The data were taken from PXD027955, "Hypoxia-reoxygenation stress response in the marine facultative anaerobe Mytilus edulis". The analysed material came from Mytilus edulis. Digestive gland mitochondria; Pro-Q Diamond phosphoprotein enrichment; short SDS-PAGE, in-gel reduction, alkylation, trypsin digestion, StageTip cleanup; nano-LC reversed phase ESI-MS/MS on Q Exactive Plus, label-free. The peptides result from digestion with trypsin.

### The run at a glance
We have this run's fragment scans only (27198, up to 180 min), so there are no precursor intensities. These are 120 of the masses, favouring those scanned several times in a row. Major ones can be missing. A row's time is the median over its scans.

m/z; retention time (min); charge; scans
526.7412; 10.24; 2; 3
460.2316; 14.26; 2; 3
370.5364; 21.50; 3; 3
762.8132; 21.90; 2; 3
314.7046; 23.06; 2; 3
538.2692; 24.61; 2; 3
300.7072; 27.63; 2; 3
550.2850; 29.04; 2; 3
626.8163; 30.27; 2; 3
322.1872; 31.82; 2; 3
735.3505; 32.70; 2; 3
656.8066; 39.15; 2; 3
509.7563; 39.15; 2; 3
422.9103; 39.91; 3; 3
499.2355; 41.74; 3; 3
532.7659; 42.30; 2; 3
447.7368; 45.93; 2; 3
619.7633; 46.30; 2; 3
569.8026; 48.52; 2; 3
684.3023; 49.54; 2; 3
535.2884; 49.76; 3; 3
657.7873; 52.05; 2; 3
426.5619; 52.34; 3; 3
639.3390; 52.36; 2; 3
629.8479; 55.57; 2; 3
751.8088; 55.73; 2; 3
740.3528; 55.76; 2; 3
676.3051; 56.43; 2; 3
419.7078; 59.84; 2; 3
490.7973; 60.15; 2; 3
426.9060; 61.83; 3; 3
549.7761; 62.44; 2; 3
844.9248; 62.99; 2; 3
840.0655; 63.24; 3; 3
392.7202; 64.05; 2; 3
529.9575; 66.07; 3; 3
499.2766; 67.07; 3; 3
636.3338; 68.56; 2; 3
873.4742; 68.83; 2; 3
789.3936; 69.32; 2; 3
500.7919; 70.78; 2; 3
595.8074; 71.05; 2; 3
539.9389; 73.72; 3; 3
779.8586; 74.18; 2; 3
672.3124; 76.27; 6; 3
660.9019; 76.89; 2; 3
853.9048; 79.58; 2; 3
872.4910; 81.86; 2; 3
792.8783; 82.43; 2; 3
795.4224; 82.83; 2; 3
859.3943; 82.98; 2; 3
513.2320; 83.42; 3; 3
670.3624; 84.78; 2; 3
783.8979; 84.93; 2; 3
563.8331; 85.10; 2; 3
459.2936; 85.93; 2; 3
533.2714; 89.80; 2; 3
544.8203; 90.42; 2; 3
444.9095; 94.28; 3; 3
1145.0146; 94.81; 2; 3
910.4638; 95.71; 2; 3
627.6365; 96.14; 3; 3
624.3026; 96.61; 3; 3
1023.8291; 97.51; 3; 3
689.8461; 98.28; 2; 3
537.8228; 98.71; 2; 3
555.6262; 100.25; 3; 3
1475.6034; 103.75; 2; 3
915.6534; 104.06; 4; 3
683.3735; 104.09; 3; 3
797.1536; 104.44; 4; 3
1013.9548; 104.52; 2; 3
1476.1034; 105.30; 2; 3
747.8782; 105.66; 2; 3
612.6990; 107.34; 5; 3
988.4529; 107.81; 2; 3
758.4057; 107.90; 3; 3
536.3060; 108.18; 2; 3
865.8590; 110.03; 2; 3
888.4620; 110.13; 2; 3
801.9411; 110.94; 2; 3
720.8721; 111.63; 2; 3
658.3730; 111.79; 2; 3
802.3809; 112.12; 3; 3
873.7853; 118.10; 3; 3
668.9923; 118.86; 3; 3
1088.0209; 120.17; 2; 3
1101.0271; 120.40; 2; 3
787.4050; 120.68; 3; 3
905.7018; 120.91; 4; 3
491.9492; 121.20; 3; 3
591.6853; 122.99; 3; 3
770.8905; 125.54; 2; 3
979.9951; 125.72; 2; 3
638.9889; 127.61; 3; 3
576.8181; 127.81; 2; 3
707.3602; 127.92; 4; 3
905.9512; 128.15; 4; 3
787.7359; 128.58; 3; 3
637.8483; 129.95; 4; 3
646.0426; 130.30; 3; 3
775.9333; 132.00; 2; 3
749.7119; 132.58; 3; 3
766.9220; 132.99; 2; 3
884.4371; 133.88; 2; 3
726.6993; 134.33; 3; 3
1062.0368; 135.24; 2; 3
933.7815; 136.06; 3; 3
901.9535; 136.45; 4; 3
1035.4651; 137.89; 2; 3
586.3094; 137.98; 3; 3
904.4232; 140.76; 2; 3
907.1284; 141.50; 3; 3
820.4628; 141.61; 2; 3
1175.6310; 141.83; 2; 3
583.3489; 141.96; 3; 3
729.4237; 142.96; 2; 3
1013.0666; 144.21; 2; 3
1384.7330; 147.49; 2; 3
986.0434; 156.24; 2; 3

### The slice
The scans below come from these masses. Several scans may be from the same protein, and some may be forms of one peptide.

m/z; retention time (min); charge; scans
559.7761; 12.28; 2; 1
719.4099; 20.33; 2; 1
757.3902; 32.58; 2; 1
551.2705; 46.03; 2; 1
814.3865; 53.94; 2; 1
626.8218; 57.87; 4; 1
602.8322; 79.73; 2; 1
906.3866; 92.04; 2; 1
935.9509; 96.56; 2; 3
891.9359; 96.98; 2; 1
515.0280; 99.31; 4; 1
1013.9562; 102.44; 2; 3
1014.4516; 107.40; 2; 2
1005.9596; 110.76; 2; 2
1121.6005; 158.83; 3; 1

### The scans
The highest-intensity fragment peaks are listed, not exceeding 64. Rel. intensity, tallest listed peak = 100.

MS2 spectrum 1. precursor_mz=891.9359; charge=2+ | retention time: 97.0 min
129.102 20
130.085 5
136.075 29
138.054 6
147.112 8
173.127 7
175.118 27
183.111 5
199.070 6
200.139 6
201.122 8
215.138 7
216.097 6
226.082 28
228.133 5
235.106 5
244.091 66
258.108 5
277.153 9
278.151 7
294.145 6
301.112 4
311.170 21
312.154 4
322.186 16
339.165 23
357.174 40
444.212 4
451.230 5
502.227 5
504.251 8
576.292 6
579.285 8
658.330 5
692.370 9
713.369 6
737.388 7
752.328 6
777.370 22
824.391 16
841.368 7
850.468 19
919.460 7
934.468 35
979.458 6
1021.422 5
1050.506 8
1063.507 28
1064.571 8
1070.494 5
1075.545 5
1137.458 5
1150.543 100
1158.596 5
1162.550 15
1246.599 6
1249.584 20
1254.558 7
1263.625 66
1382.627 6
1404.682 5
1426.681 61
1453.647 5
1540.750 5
Ions assigned: 175.12 is y_1 | 322.19 is y_2 | 451.23 is y_3 | 579.29 is y_4 | 692.37 is y_5 | 934.47 is y_7 | 1063.51 is y_8 | 1150.54 is y_9 | 1263.63 is y_10 | 1426.68 is y_11 | 244.09 is b_2 | 357.17 is b_3 | 1246.60 is y_10-NH3 | 226.08 is b_2-H2O | 339.17 is b_3-H2O | 502.23 is b_4-H2O | 216.10 is a_2 | 173.13 is LS-CO internal | 183.11 is LS-H2O internal | 200.14 is NI-CO internal | 201.12 is LS internal | 228.13 is NI internal | 258.11 is QE internal | 277.15 is IY internal | 136.08 is imm(Y)
Call: ENIYLSENQLQEFR
Est. probability: 99%
Source protein: carbonic anhydrase (MEDL_31116, A0A8S3SKJ7)

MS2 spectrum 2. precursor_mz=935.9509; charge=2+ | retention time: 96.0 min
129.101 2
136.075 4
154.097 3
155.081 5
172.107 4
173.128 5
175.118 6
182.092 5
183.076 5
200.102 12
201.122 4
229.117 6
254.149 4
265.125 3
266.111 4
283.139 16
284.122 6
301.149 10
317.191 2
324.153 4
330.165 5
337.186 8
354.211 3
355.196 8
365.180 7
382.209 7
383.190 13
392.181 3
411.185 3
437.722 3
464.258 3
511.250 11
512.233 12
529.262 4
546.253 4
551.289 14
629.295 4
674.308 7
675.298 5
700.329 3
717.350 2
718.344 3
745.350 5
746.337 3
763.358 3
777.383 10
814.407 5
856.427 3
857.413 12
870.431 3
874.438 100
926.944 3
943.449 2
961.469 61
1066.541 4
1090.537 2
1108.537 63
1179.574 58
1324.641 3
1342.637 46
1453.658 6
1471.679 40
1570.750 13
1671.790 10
Ions assigned: 175.12 is y_1 | 317.19 is y_3 | 464.26 is y_4 | 551.29 is y_5 | 777.38 is y_7 | 874.44 is y_8 | 437.72 is y_8++ | 961.47 is y_9 | 1108.54 is y_10 | 1179.57 is y_11 | 1342.64 is y_12 | 1471.68 is y_13 | 1570.75 is y_14 | 1671.79 is y_15 | 200.10 is b_2 | 301.15 is b_3 | 529.26 is b_5 | 763.36 is b_7 | 856.43 is y_8-H2O | 857.41 is y_8-NH3 | 1090.54 is y_10-H2O | 546.25 is y_10-NH3++ | 1453.66 is y_13-H2O | 182.09 is b_2-H2O | 183.08 is b_2-NH3 | 283.14 is b_3-H2O | 284.12 is b_3-NH3 | 382.21 is b_4-H2O | 383.19 is b_4-NH3 | 511.25 is b_5-H2O | 512.23 is b_5-NH3 | 674.31 is b_6-H2O | 675.30 is b_6-NH3 | 745.35 is b_7-H2O | 746.34 is b_7-NH3 | 172.11 is a_2 | 926.94 is parent-H2O++ | 173.13 is TV-CO internal | 201.12 is TV internal | 229.12 is VE internal | 324.15 is PPE internal | 330.17 is TVE internal | 392.18 is VEY internal | 411.19 is SPPE internal | 629.30 is PPESFA internal | 136.08 is imm(Y)
Call: QATVEYAFSPPESFAAR
Est. probability: 99%
Source protein: Translocon-associated protein subunit alpha (MEDL_60177, A0A8S3V1R7)

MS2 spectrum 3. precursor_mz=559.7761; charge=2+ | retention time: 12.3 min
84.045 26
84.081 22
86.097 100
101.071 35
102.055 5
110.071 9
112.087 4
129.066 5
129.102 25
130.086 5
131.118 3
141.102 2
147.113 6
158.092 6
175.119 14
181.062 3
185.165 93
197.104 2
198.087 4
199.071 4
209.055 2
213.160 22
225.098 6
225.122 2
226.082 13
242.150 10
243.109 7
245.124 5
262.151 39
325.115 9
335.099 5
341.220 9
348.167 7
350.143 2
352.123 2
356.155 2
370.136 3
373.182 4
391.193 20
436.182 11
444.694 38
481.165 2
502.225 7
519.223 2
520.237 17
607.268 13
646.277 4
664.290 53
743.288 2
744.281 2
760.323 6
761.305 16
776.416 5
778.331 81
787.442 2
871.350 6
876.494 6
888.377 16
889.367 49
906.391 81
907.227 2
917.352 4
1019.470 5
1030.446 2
Ions assigned: 175.12 is y_1 | 262.15 is y_2 | 391.19 is y_3 | 520.24 is y_4 | 607.27 is y_5 | 664.29 is y_6 | 778.33 is y_7 | 906.39 is y_8 | 1019.47 is y_9 | 213.16 is b_2 | 341.22 is b_3 | 158.09 is y_1-NH3 | 245.12 is y_2-NH3 | 373.18 is y_3-H2O | 502.23 is y_4-H2O | 646.28 is y_6-H2O | 760.32 is y_7-H2O | 761.31 is y_7-NH3 | 888.38 is y_8-H2O | 889.37 is y_8-NH3 | 444.69 is y_8-H2O++ | 185.17 is a_2 | 242.15 is IQ internal | 243.11 is QN internal | 84.05 is imm(E-H2O) | 86.10 is imm(L/I) | 101.07 is imm(Q) | 102.06 is imm(E) | 112.09 is imm(R-NH3)
Call: VIQNGSEESR
Est. probability: 99%
Source protein: B30.2/SPRY domain-containing protein (MEDL_60654, A0A8S3UXC0)

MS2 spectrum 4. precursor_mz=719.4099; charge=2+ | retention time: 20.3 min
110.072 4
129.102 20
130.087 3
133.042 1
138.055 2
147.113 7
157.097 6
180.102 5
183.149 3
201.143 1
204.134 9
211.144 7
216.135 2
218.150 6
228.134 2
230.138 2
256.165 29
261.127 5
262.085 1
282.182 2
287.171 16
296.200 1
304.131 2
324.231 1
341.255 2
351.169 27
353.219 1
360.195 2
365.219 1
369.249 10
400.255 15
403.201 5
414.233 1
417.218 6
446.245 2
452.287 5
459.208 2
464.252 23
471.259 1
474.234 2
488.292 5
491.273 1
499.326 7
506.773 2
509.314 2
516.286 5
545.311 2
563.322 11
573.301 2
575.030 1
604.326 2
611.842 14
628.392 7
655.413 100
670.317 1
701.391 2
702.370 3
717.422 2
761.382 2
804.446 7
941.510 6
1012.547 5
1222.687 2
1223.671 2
Ions assigned: 147.11 is y_1 | 218.15 is y_2 | 604.33 is y_6 | 717.42 is y_7 | 804.45 is y_8 | 941.51 is y_9 | 471.26 is y_9++ | 1012.55 is y_10 | 506.77 is y_10++ | 563.32 is y_11++ | 1222.69 is y_12 | 611.84 is y_12++ | 216.14 is b_2 | 129.10 is y_1-H2O | 130.09 is y_1-NH3 | 110.07 is imm(H)
Call: SKPLAHSIAVSEAK
Est. probability: 99%
Source protein: long-chain-fatty-acid--CoA ligase (MEDL_45892, A0A8S3TI71)

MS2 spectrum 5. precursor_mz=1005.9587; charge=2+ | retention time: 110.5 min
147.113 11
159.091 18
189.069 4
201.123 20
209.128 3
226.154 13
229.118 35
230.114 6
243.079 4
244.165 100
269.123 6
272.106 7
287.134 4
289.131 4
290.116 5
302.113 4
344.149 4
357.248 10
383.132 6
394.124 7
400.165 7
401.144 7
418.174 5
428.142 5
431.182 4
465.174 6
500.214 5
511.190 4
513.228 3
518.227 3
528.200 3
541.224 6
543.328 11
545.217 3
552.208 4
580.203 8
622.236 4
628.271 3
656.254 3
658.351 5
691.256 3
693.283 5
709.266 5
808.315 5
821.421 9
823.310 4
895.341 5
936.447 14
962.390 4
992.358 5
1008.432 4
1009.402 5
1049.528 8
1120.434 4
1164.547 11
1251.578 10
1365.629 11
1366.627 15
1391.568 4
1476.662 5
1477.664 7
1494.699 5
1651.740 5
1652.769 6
Ions assigned: 147.11 is y_1 | 244.17 is y_2 | 357.25 is y_3 | 543.33 is y_4 | 658.35 is y_5 | 821.42 is y_6 | 936.45 is y_7 | 1049.53 is y_8 | 1164.55 is y_9 | 1251.58 is y_10 | 1365.63 is y_11 | 1651.74 is y_14 | 229.12 is b_2 | 518.23 is b_5 | 962.39 is b_9 | 226.15 is y_2-H2O | 1476.66 is y_12-NH3 | 500.21 is b_5-H2O | 628.27 is b_6-H2O | 201.12 is a_2 | 189.07 is MG internal | 230.11 is TQ internal | 269.12 is GTQ-H2O internal | 272.11 is MGT-H2O internal | 287.13 is GTQ internal | 290.12 is MGT internal | 302.11 is DW internal | 394.12 is DYD internal | 418.17 is MGTQ internal | 465.17 is YDW internal | 580.20 is DYDW internal | 159.09 is imm(W) | 1366.63 is y_11 isotope | 1477.66 is y_12-NH3 isotope
Call: VEMGTQNSDIDYDWIPK
Est. probability: 99%
Source protein: Translocon-associated protein subunit alpha (MEDL_60177, A0A8S3V1R7)

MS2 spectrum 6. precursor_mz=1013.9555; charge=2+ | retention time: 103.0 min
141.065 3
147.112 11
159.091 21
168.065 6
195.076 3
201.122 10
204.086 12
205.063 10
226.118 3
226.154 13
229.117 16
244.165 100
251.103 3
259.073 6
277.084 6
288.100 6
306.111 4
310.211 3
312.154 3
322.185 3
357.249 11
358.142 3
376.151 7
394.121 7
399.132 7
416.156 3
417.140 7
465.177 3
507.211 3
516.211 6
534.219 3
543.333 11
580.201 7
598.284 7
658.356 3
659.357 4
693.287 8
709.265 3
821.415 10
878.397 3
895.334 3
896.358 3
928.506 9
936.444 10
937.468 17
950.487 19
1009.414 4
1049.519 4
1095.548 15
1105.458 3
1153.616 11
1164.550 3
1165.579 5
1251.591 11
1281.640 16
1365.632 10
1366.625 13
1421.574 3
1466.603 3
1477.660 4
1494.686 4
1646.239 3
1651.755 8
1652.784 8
Compared with scan 5, the neutral mass is about 15.99 Da heavier. Shared peaks include that scan's y_5, y_6, y_7, y_8, y_9, y_10, y_11 and y_14. Moved by the same mass: scan 5's b_5 to 534.22.
Ions assigned: 147.11 is y_1 | 244.17 is y_2 | 357.25 is y_3 | 543.33 is y_4 | 658.36 is y_5 | 821.42 is y_6 | 936.44 is y_7 | 1049.52 is y_8 | 1164.55 is y_9 | 1251.59 is y_10 | 1365.63 is y_11 | 1651.76 is y_14 | 229.12 is b_2 | 376.15 is b_3 | 534.22 is b_5 | 226.15 is y_2-H2O | 312.15 is b_3-CH4SO | 358.14 is b_3-H2O | 516.21 is b_5-H2O | 598.28 is b_6-CH4SO | 201.12 is a_2 | 205.06 is M(ox)G internal | 259.07 is EM(ox)-H2O internal | 277.08 is EM(ox) internal | 288.10 is M(ox)GT-H2O internal | 306.11 is M(ox)GT internal | 394.12 is DYD internal | 465.18 is YDW internal | 507.21 is DIDY internal | 580.20 is DYDW internal | 159.09 is imm(W) | 1366.63 is y_11 isotope
Call: VEM(ox)GTQNSDIDYDWIPK
Est. probability: 99%
Source protein: Translocon-associated protein subunit alpha (MEDL_60177, A0A8S3V1R7)

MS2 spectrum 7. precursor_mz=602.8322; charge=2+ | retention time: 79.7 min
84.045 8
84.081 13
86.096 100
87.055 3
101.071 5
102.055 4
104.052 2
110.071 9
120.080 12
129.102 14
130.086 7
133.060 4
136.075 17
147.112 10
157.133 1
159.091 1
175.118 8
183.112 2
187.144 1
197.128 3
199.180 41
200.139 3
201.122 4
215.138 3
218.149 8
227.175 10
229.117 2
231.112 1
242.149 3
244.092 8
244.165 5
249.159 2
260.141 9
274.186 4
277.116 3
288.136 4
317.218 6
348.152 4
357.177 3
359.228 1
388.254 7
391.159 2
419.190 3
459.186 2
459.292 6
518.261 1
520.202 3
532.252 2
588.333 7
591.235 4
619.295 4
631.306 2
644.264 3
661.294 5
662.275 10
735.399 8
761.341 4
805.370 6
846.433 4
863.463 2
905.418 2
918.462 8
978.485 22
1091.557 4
Ions assigned: 147.11 is y_1 | 218.15 is y_2 | 317.22 is y_3 | 388.25 is y_4 | 459.29 is y_5 | 588.33 is y_6 | 735.40 is y_7 | 863.46 is y_8 | 978.49 is y_9 | 1091.56 is y_10 | 227.18 is b_2 | 129.10 is y_1-H2O | 130.09 is y_1-NH3 | 200.14 is y_2-H2O | 201.12 is y_2-NH3 | 846.43 is y_8-NH3 | 199.18 is a_2 | 229.12 is ID internal | 242.15 is AAV internal | 244.09 is DQ internal | 277.12 is FE internal | 348.15 is FEA internal | 357.18 is IDQ internal | 391.16 is DQF internal | 419.19 is FEAA internal | 520.20 is DQFE internal | 84.05 is imm(E-H2O) | 84.08 is imm(K-NH3) | 86.10 is imm(L/I) | 101.07 is imm(Q) | 102.06 is imm(E) | 120.08 is imm(F)
Call: IIDQFEAAVAK
Est. probability: 99%
Source protein: long-chain-fatty-acid--CoA ligase (MEDL_45892, A0A8S3TI71)

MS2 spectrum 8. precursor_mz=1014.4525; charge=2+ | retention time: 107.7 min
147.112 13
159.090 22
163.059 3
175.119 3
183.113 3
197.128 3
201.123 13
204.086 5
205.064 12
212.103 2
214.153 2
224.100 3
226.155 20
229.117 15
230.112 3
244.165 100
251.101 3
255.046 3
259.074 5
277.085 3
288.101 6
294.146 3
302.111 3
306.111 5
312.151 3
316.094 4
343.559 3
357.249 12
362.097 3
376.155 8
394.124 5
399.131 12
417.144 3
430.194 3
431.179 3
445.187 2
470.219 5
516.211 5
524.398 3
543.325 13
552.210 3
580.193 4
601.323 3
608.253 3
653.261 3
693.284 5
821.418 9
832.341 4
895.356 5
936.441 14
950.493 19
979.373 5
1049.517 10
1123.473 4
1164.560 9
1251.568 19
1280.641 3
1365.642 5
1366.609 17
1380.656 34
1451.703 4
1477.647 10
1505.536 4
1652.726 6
Compared with scan 6, this peptide measures about 0.99 Da heavier. Shared peaks include that scan's y_2, y_3, y_4, y_6, y_7, y_8, y_9 and y_10. Moved by the same mass: scan 6's y_11 to 1366.61, y_14 to 1652.73.
Ions assigned: 147.11 is y_1 | 244.17 is y_2 | 357.25 is y_3 | 543.33 is y_4 | 821.42 is y_6 | 936.44 is y_7 | 1049.52 is y_8 | 1164.56 is y_9 | 1251.57 is y_10 | 1366.61 is y_11 | 1652.73 is y_14 | 229.12 is b_2 | 376.16 is b_3 | 979.37 is b_9 | 226.16 is y_2-H2O | 1477.65 is y_12-NH3 | 312.15 is b_3-CH4SO | 470.22 is b_5-CH4SO | 516.21 is b_5-H2O | 201.12 is a_2 | 205.06 is M(ox)G internal | 212.10 is TQ-H2O internal | 230.11 is TQ internal | 259.07 is EM(ox)-H2O internal | 277.09 is EM(ox) internal | 288.10 is M(ox)GT-H2O internal | 302.11 is DW internal | 306.11 is M(ox)GT internal | 394.12 is DYD internal | 159.09 is imm(W)
Call: VEM(ox)GTQN(deam)SDIDYDWIPK
Est. probability: 95%
Source protein: Translocon-associated protein subunit alpha (MEDL_60177, A0A8S3V1R7)

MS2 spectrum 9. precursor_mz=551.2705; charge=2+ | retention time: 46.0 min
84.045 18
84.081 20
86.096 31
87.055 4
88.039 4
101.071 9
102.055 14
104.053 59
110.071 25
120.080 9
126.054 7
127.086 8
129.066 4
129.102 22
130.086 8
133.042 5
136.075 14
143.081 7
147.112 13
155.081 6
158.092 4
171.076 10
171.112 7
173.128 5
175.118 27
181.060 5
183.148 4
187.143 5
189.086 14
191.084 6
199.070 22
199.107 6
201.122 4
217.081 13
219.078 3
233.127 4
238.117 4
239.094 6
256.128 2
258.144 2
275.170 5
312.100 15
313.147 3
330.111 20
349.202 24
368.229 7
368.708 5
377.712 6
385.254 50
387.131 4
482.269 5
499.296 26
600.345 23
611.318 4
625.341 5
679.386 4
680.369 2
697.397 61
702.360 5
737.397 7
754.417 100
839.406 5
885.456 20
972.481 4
Ions assigned: 175.12 is y_1 | 385.25 is y_3 | 499.30 is y_4 | 600.35 is y_5 | 697.40 is y_6 | 349.20 is y_6++ | 754.42 is y_7 | 377.71 is y_7++ | 885.46 is y_8 | 972.48 is y_9 | 217.08 is b_2 | 158.09 is y_1-NH3 | 368.23 is y_3-NH3 | 482.27 is y_4-NH3 | 679.39 is y_6-H2O | 680.37 is y_6-NH3 | 737.40 is y_7-NH3 | 368.71 is y_7-H2O++ | 199.07 is b_2-H2O | 330.11 is b_3-H2O | 387.13 is b_4-H2O | 102.06 is a_1 | 189.09 is a_2 | 127.09 is GP-CO internal | 155.08 is GP internal | 171.11 is PT-CO internal | 191.08 is SM-CO internal | 199.11 is PT internal | 219.08 is SM internal | 238.12 is GPT-H2O internal | 256.13 is GPT internal | 313.15 is PTN internal | 84.05 is imm(E-H2O) | 86.10 is imm(L/I) | 87.06 is imm(N) | 104.05 is imm(M)
Call: ESMGPTNPIR
Est. probability: 99%
Source protein: YWHAB_Q_Z (MEDL_42396, A0A8S3TET0)

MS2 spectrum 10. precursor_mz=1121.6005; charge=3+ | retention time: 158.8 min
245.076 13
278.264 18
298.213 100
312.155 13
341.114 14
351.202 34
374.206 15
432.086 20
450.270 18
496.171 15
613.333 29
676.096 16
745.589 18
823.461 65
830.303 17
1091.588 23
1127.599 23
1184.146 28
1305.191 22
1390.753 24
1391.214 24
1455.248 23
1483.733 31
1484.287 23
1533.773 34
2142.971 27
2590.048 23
Ions assigned: 351.20 is y_3 | 450.27 is y_4 | 613.33 is y_5 | 823.46 is y_7 | 298.21 is b_3 | 374.21 is PIY internal
Call: ALIVGEGDELLASIDEIRDELSSLPIYVFGK picked at isotope +1
Est. probability: 60%
Source protein: long-chain-fatty-acid--CoA ligase (MEDL_45892, A0A8S3TI71), if the peptide is right

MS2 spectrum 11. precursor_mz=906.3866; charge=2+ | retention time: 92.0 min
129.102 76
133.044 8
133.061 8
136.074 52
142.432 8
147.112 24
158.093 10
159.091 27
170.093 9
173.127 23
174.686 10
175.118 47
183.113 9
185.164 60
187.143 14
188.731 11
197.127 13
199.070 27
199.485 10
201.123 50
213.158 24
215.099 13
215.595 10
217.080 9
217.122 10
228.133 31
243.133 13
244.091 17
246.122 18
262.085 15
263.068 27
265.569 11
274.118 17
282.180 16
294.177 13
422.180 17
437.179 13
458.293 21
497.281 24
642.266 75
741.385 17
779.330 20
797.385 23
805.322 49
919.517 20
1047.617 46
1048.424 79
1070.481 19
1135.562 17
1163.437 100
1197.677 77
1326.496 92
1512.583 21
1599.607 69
Ions assigned: 175.12 is y_1 | 422.18 is y_3 | 642.27 is y_5 | 805.32 is y_6 | 1048.42 is y_8 | 1163.44 is y_9 | 1326.50 is y_10 | 1512.58 is y_11 | 1599.61 is y_12 | 213.16 is b_2 | 158.09 is y_1-NH3 | 282.18 is b_3-H2O | 185.16 is a_2 | 244.09 is NE internal | 246.12 is SW-CO internal | 274.12 is SW internal | 437.18 is SWY internal | 133.04 is imm(C(cam)) | 136.07 is imm(Y) | 159.09 is imm(W)
Call: LVSWYDNEYGYSC(cam)R
Est. probability: 99%
Source protein: Glyceraldehyde-3-phosphate dehydrogenase (MEDL_30958, A0A8S3SDL8)

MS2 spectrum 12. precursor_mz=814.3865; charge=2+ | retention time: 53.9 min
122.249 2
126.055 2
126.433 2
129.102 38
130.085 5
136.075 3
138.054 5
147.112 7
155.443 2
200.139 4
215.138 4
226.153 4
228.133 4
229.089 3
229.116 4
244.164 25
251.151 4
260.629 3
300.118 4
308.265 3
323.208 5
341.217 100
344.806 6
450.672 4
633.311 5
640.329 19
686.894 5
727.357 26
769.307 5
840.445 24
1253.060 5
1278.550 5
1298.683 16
Ions assigned: 147.11 is y_1 | 244.16 is y_2 | 341.22 is y_3 | 640.33 is y_6 | 727.36 is y_7 | 840.45 is y_8 | 129.10 is y_1-H2O | 130.09 is y_1-NH3 | 226.15 is y_2-H2O | 323.21 is y_3-H2O | 769.31 is b_7-H2O | 200.14 is NI-CO internal | 228.13 is NI internal | 300.12 is PSD internal
Call: ESDNNNIISPSDPPK picked at isotope +1
Est. probability: 90%
Source protein: ARHGAP22_24_25 (MEDL_7274, A0A8S3QBJ0)

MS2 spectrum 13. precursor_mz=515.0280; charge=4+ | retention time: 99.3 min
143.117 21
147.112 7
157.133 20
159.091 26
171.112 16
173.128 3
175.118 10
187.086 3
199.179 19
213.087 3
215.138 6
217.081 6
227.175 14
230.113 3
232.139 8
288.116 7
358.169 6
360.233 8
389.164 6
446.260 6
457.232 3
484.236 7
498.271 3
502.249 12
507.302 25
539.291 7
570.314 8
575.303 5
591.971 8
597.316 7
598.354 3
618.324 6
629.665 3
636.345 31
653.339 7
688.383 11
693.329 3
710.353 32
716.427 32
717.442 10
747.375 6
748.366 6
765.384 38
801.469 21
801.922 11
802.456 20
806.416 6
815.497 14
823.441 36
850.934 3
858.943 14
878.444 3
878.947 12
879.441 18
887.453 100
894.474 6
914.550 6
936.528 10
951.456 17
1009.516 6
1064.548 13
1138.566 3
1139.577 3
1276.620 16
Ions assigned: 175.12 is y_1 | 232.14 is y_2 | 360.23 is y_3 | 507.30 is y_4 | 636.35 is y_5 | 765.38 is y_6 | 951.46 is y_7 | 1064.55 is y_8 | 1276.62 is y_10 | 801.92 is y_13++ | 858.94 is y_14++ | 887.45 is y_15++ | 591.97 is y_15+++ | 629.67 is y_16+++ | 653.34 is y_17+++ | 171.11 is b_2 | 747.38 is y_6-H2O | 748.37 is y_6-NH3 | 878.44 is y_15-H2O++ | 878.95 is y_15-NH3++ | 143.12 is a_2 | 213.09 is PD internal | 159.09 is imm(W) | 879.44 is y_15-NH3++ isotope
Call: VAIGNGLRPDIWEEFKGR
Est. probability: 99%
Source protein: long-chain-fatty-acid--CoA ligase (MEDL_45892, A0A8S3TI71)

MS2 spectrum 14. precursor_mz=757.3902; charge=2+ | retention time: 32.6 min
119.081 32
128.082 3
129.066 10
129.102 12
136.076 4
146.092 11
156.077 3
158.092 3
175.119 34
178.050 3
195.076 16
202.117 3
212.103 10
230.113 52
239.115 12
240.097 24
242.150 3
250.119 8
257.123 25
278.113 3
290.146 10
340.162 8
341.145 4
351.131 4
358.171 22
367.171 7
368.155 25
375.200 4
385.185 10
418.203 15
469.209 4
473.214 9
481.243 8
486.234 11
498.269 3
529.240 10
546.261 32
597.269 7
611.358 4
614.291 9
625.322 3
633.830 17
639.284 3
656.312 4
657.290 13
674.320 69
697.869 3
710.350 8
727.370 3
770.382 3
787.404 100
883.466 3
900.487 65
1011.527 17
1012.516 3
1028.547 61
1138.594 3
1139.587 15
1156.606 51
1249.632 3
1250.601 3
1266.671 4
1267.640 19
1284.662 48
Ions assigned: 175.12 is y_1 | 290.15 is y_2 | 418.20 is y_3 | 546.26 is y_4 | 674.32 is y_5 | 787.40 is y_6 | 900.49 is y_7 | 1028.55 is y_8 | 1156.61 is y_9 | 1284.66 is y_10 | 230.11 is b_2 | 358.17 is b_3 | 486.23 is b_4 | 614.29 is b_5 | 727.37 is b_6 | 158.09 is y_1-NH3 | 529.24 is y_4-NH3 | 656.31 is y_5-H2O | 657.29 is y_5-NH3 | 770.38 is y_6-NH3 | 883.47 is y_7-NH3 | 1011.53 is y_8-NH3 | 1138.59 is y_9-H2O | 1139.59 is y_9-NH3 | 1267.64 is y_10-NH3 | 633.83 is y_10-H2O++ | 212.10 is b_2-H2O | 340.16 is b_3-H2O | 341.15 is b_3-NH3 | 710.35 is b_6-NH3 | 202.12 is a_2 | 242.15 is QI internal | 257.12 is QQ internal | 385.19 is QQQ internal | 498.27 is QQQI internal
Call: TQQQQIIQQQDR
Est. probability: 99%
Source protein: STX8 (MEDL_67456, A0A8S3VPX4)

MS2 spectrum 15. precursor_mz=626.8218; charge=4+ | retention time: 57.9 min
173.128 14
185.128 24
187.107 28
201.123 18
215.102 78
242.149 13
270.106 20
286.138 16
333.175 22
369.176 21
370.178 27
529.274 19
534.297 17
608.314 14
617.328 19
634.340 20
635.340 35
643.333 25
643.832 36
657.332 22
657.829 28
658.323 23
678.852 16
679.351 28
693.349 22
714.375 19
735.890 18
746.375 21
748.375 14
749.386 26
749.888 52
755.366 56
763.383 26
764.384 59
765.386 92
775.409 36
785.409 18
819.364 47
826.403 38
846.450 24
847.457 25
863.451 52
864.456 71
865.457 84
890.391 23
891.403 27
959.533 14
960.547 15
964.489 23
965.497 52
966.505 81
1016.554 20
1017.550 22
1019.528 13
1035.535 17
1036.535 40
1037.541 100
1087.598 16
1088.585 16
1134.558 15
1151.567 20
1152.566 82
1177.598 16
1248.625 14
Ions assigned: -
Call: no confident match

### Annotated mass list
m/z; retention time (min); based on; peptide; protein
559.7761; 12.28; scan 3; VIQNGSEESR; B30.2/SPRY domain-containing protein (A0A8S3UXC0)
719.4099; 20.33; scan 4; SKPLAHSIAVSEAK; long-chain-fatty-acid--CoA ligase (A0A8S3TI71)
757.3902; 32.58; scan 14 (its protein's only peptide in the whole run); TQQQQIIQQQDR; STX8 (A0A8S3VPX4) (rests on one peptide)
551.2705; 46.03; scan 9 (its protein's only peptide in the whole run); ESMGPTNPIR; YWHAB_Q_Z (A0A8S3TET0) (rests on one peptide)
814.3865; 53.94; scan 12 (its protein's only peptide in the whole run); ESDNNNIISPSDPPK picked at isotope +1; ARHGAP22_24_25 (A0A8S3QBJ0) (rests on one peptide)
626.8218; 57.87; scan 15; unlabelled; -
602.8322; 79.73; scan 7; IIDQFEAAVAK; long-chain-fatty-acid--CoA ligase (A0A8S3TI71)
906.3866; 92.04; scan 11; LVSWYDNEYGYSC(cam)R; Glyceraldehyde-3-phosphate dehydrogenase (A0A8S3SDL8)
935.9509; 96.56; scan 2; QATVEYAFSPPESFAAR; Translocon-associated protein subunit alpha (A0A8S3V1R7)
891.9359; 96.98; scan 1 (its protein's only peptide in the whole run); ENIYLSENQLQEFR; carbonic anhydrase (A0A8S3SKJ7) (rests on one peptide)
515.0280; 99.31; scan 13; VAIGNGLRPDIWEEFKGR; long-chain-fatty-acid--CoA ligase (A0A8S3TI71)
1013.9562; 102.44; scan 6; VEM(ox)GTQNSDIDYDWIPK; Translocon-associated protein subunit alpha (A0A8S3V1R7)
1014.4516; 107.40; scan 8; VEM(ox)GTQN(deam)SDIDYDWIPK; Translocon-associated protein subunit alpha (A0A8S3V1R7)
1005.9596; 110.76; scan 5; VEMGTQNSDIDYDWIPK; Translocon-associated protein subunit alpha (A0A8S3V1R7)
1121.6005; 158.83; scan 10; ALIVGEGDELLASIDEIRDELSSLPIYVFGK picked at isotope +1 (uncertain); long-chain-fatty-acid--CoA ligase (A0A8S3TI71), if the peptide is right

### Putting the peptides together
- Scans 2, 5, 6 and 8: 2 peptides of Translocon-associated protein subunit alpha (MEDL_60177, A0A8S3V1R7). These scans cover residues 137-153 and 230-246 of its 276 residues.
- Scans 4, 7 and 13: 3 peptides of long-chain-fatty-acid--CoA ligase (MEDL_45892, A0A8S3TI71). These scans cover residues 56-66, 140-153 and 337-354 of its 592 residues. Scan 10 may belong here too.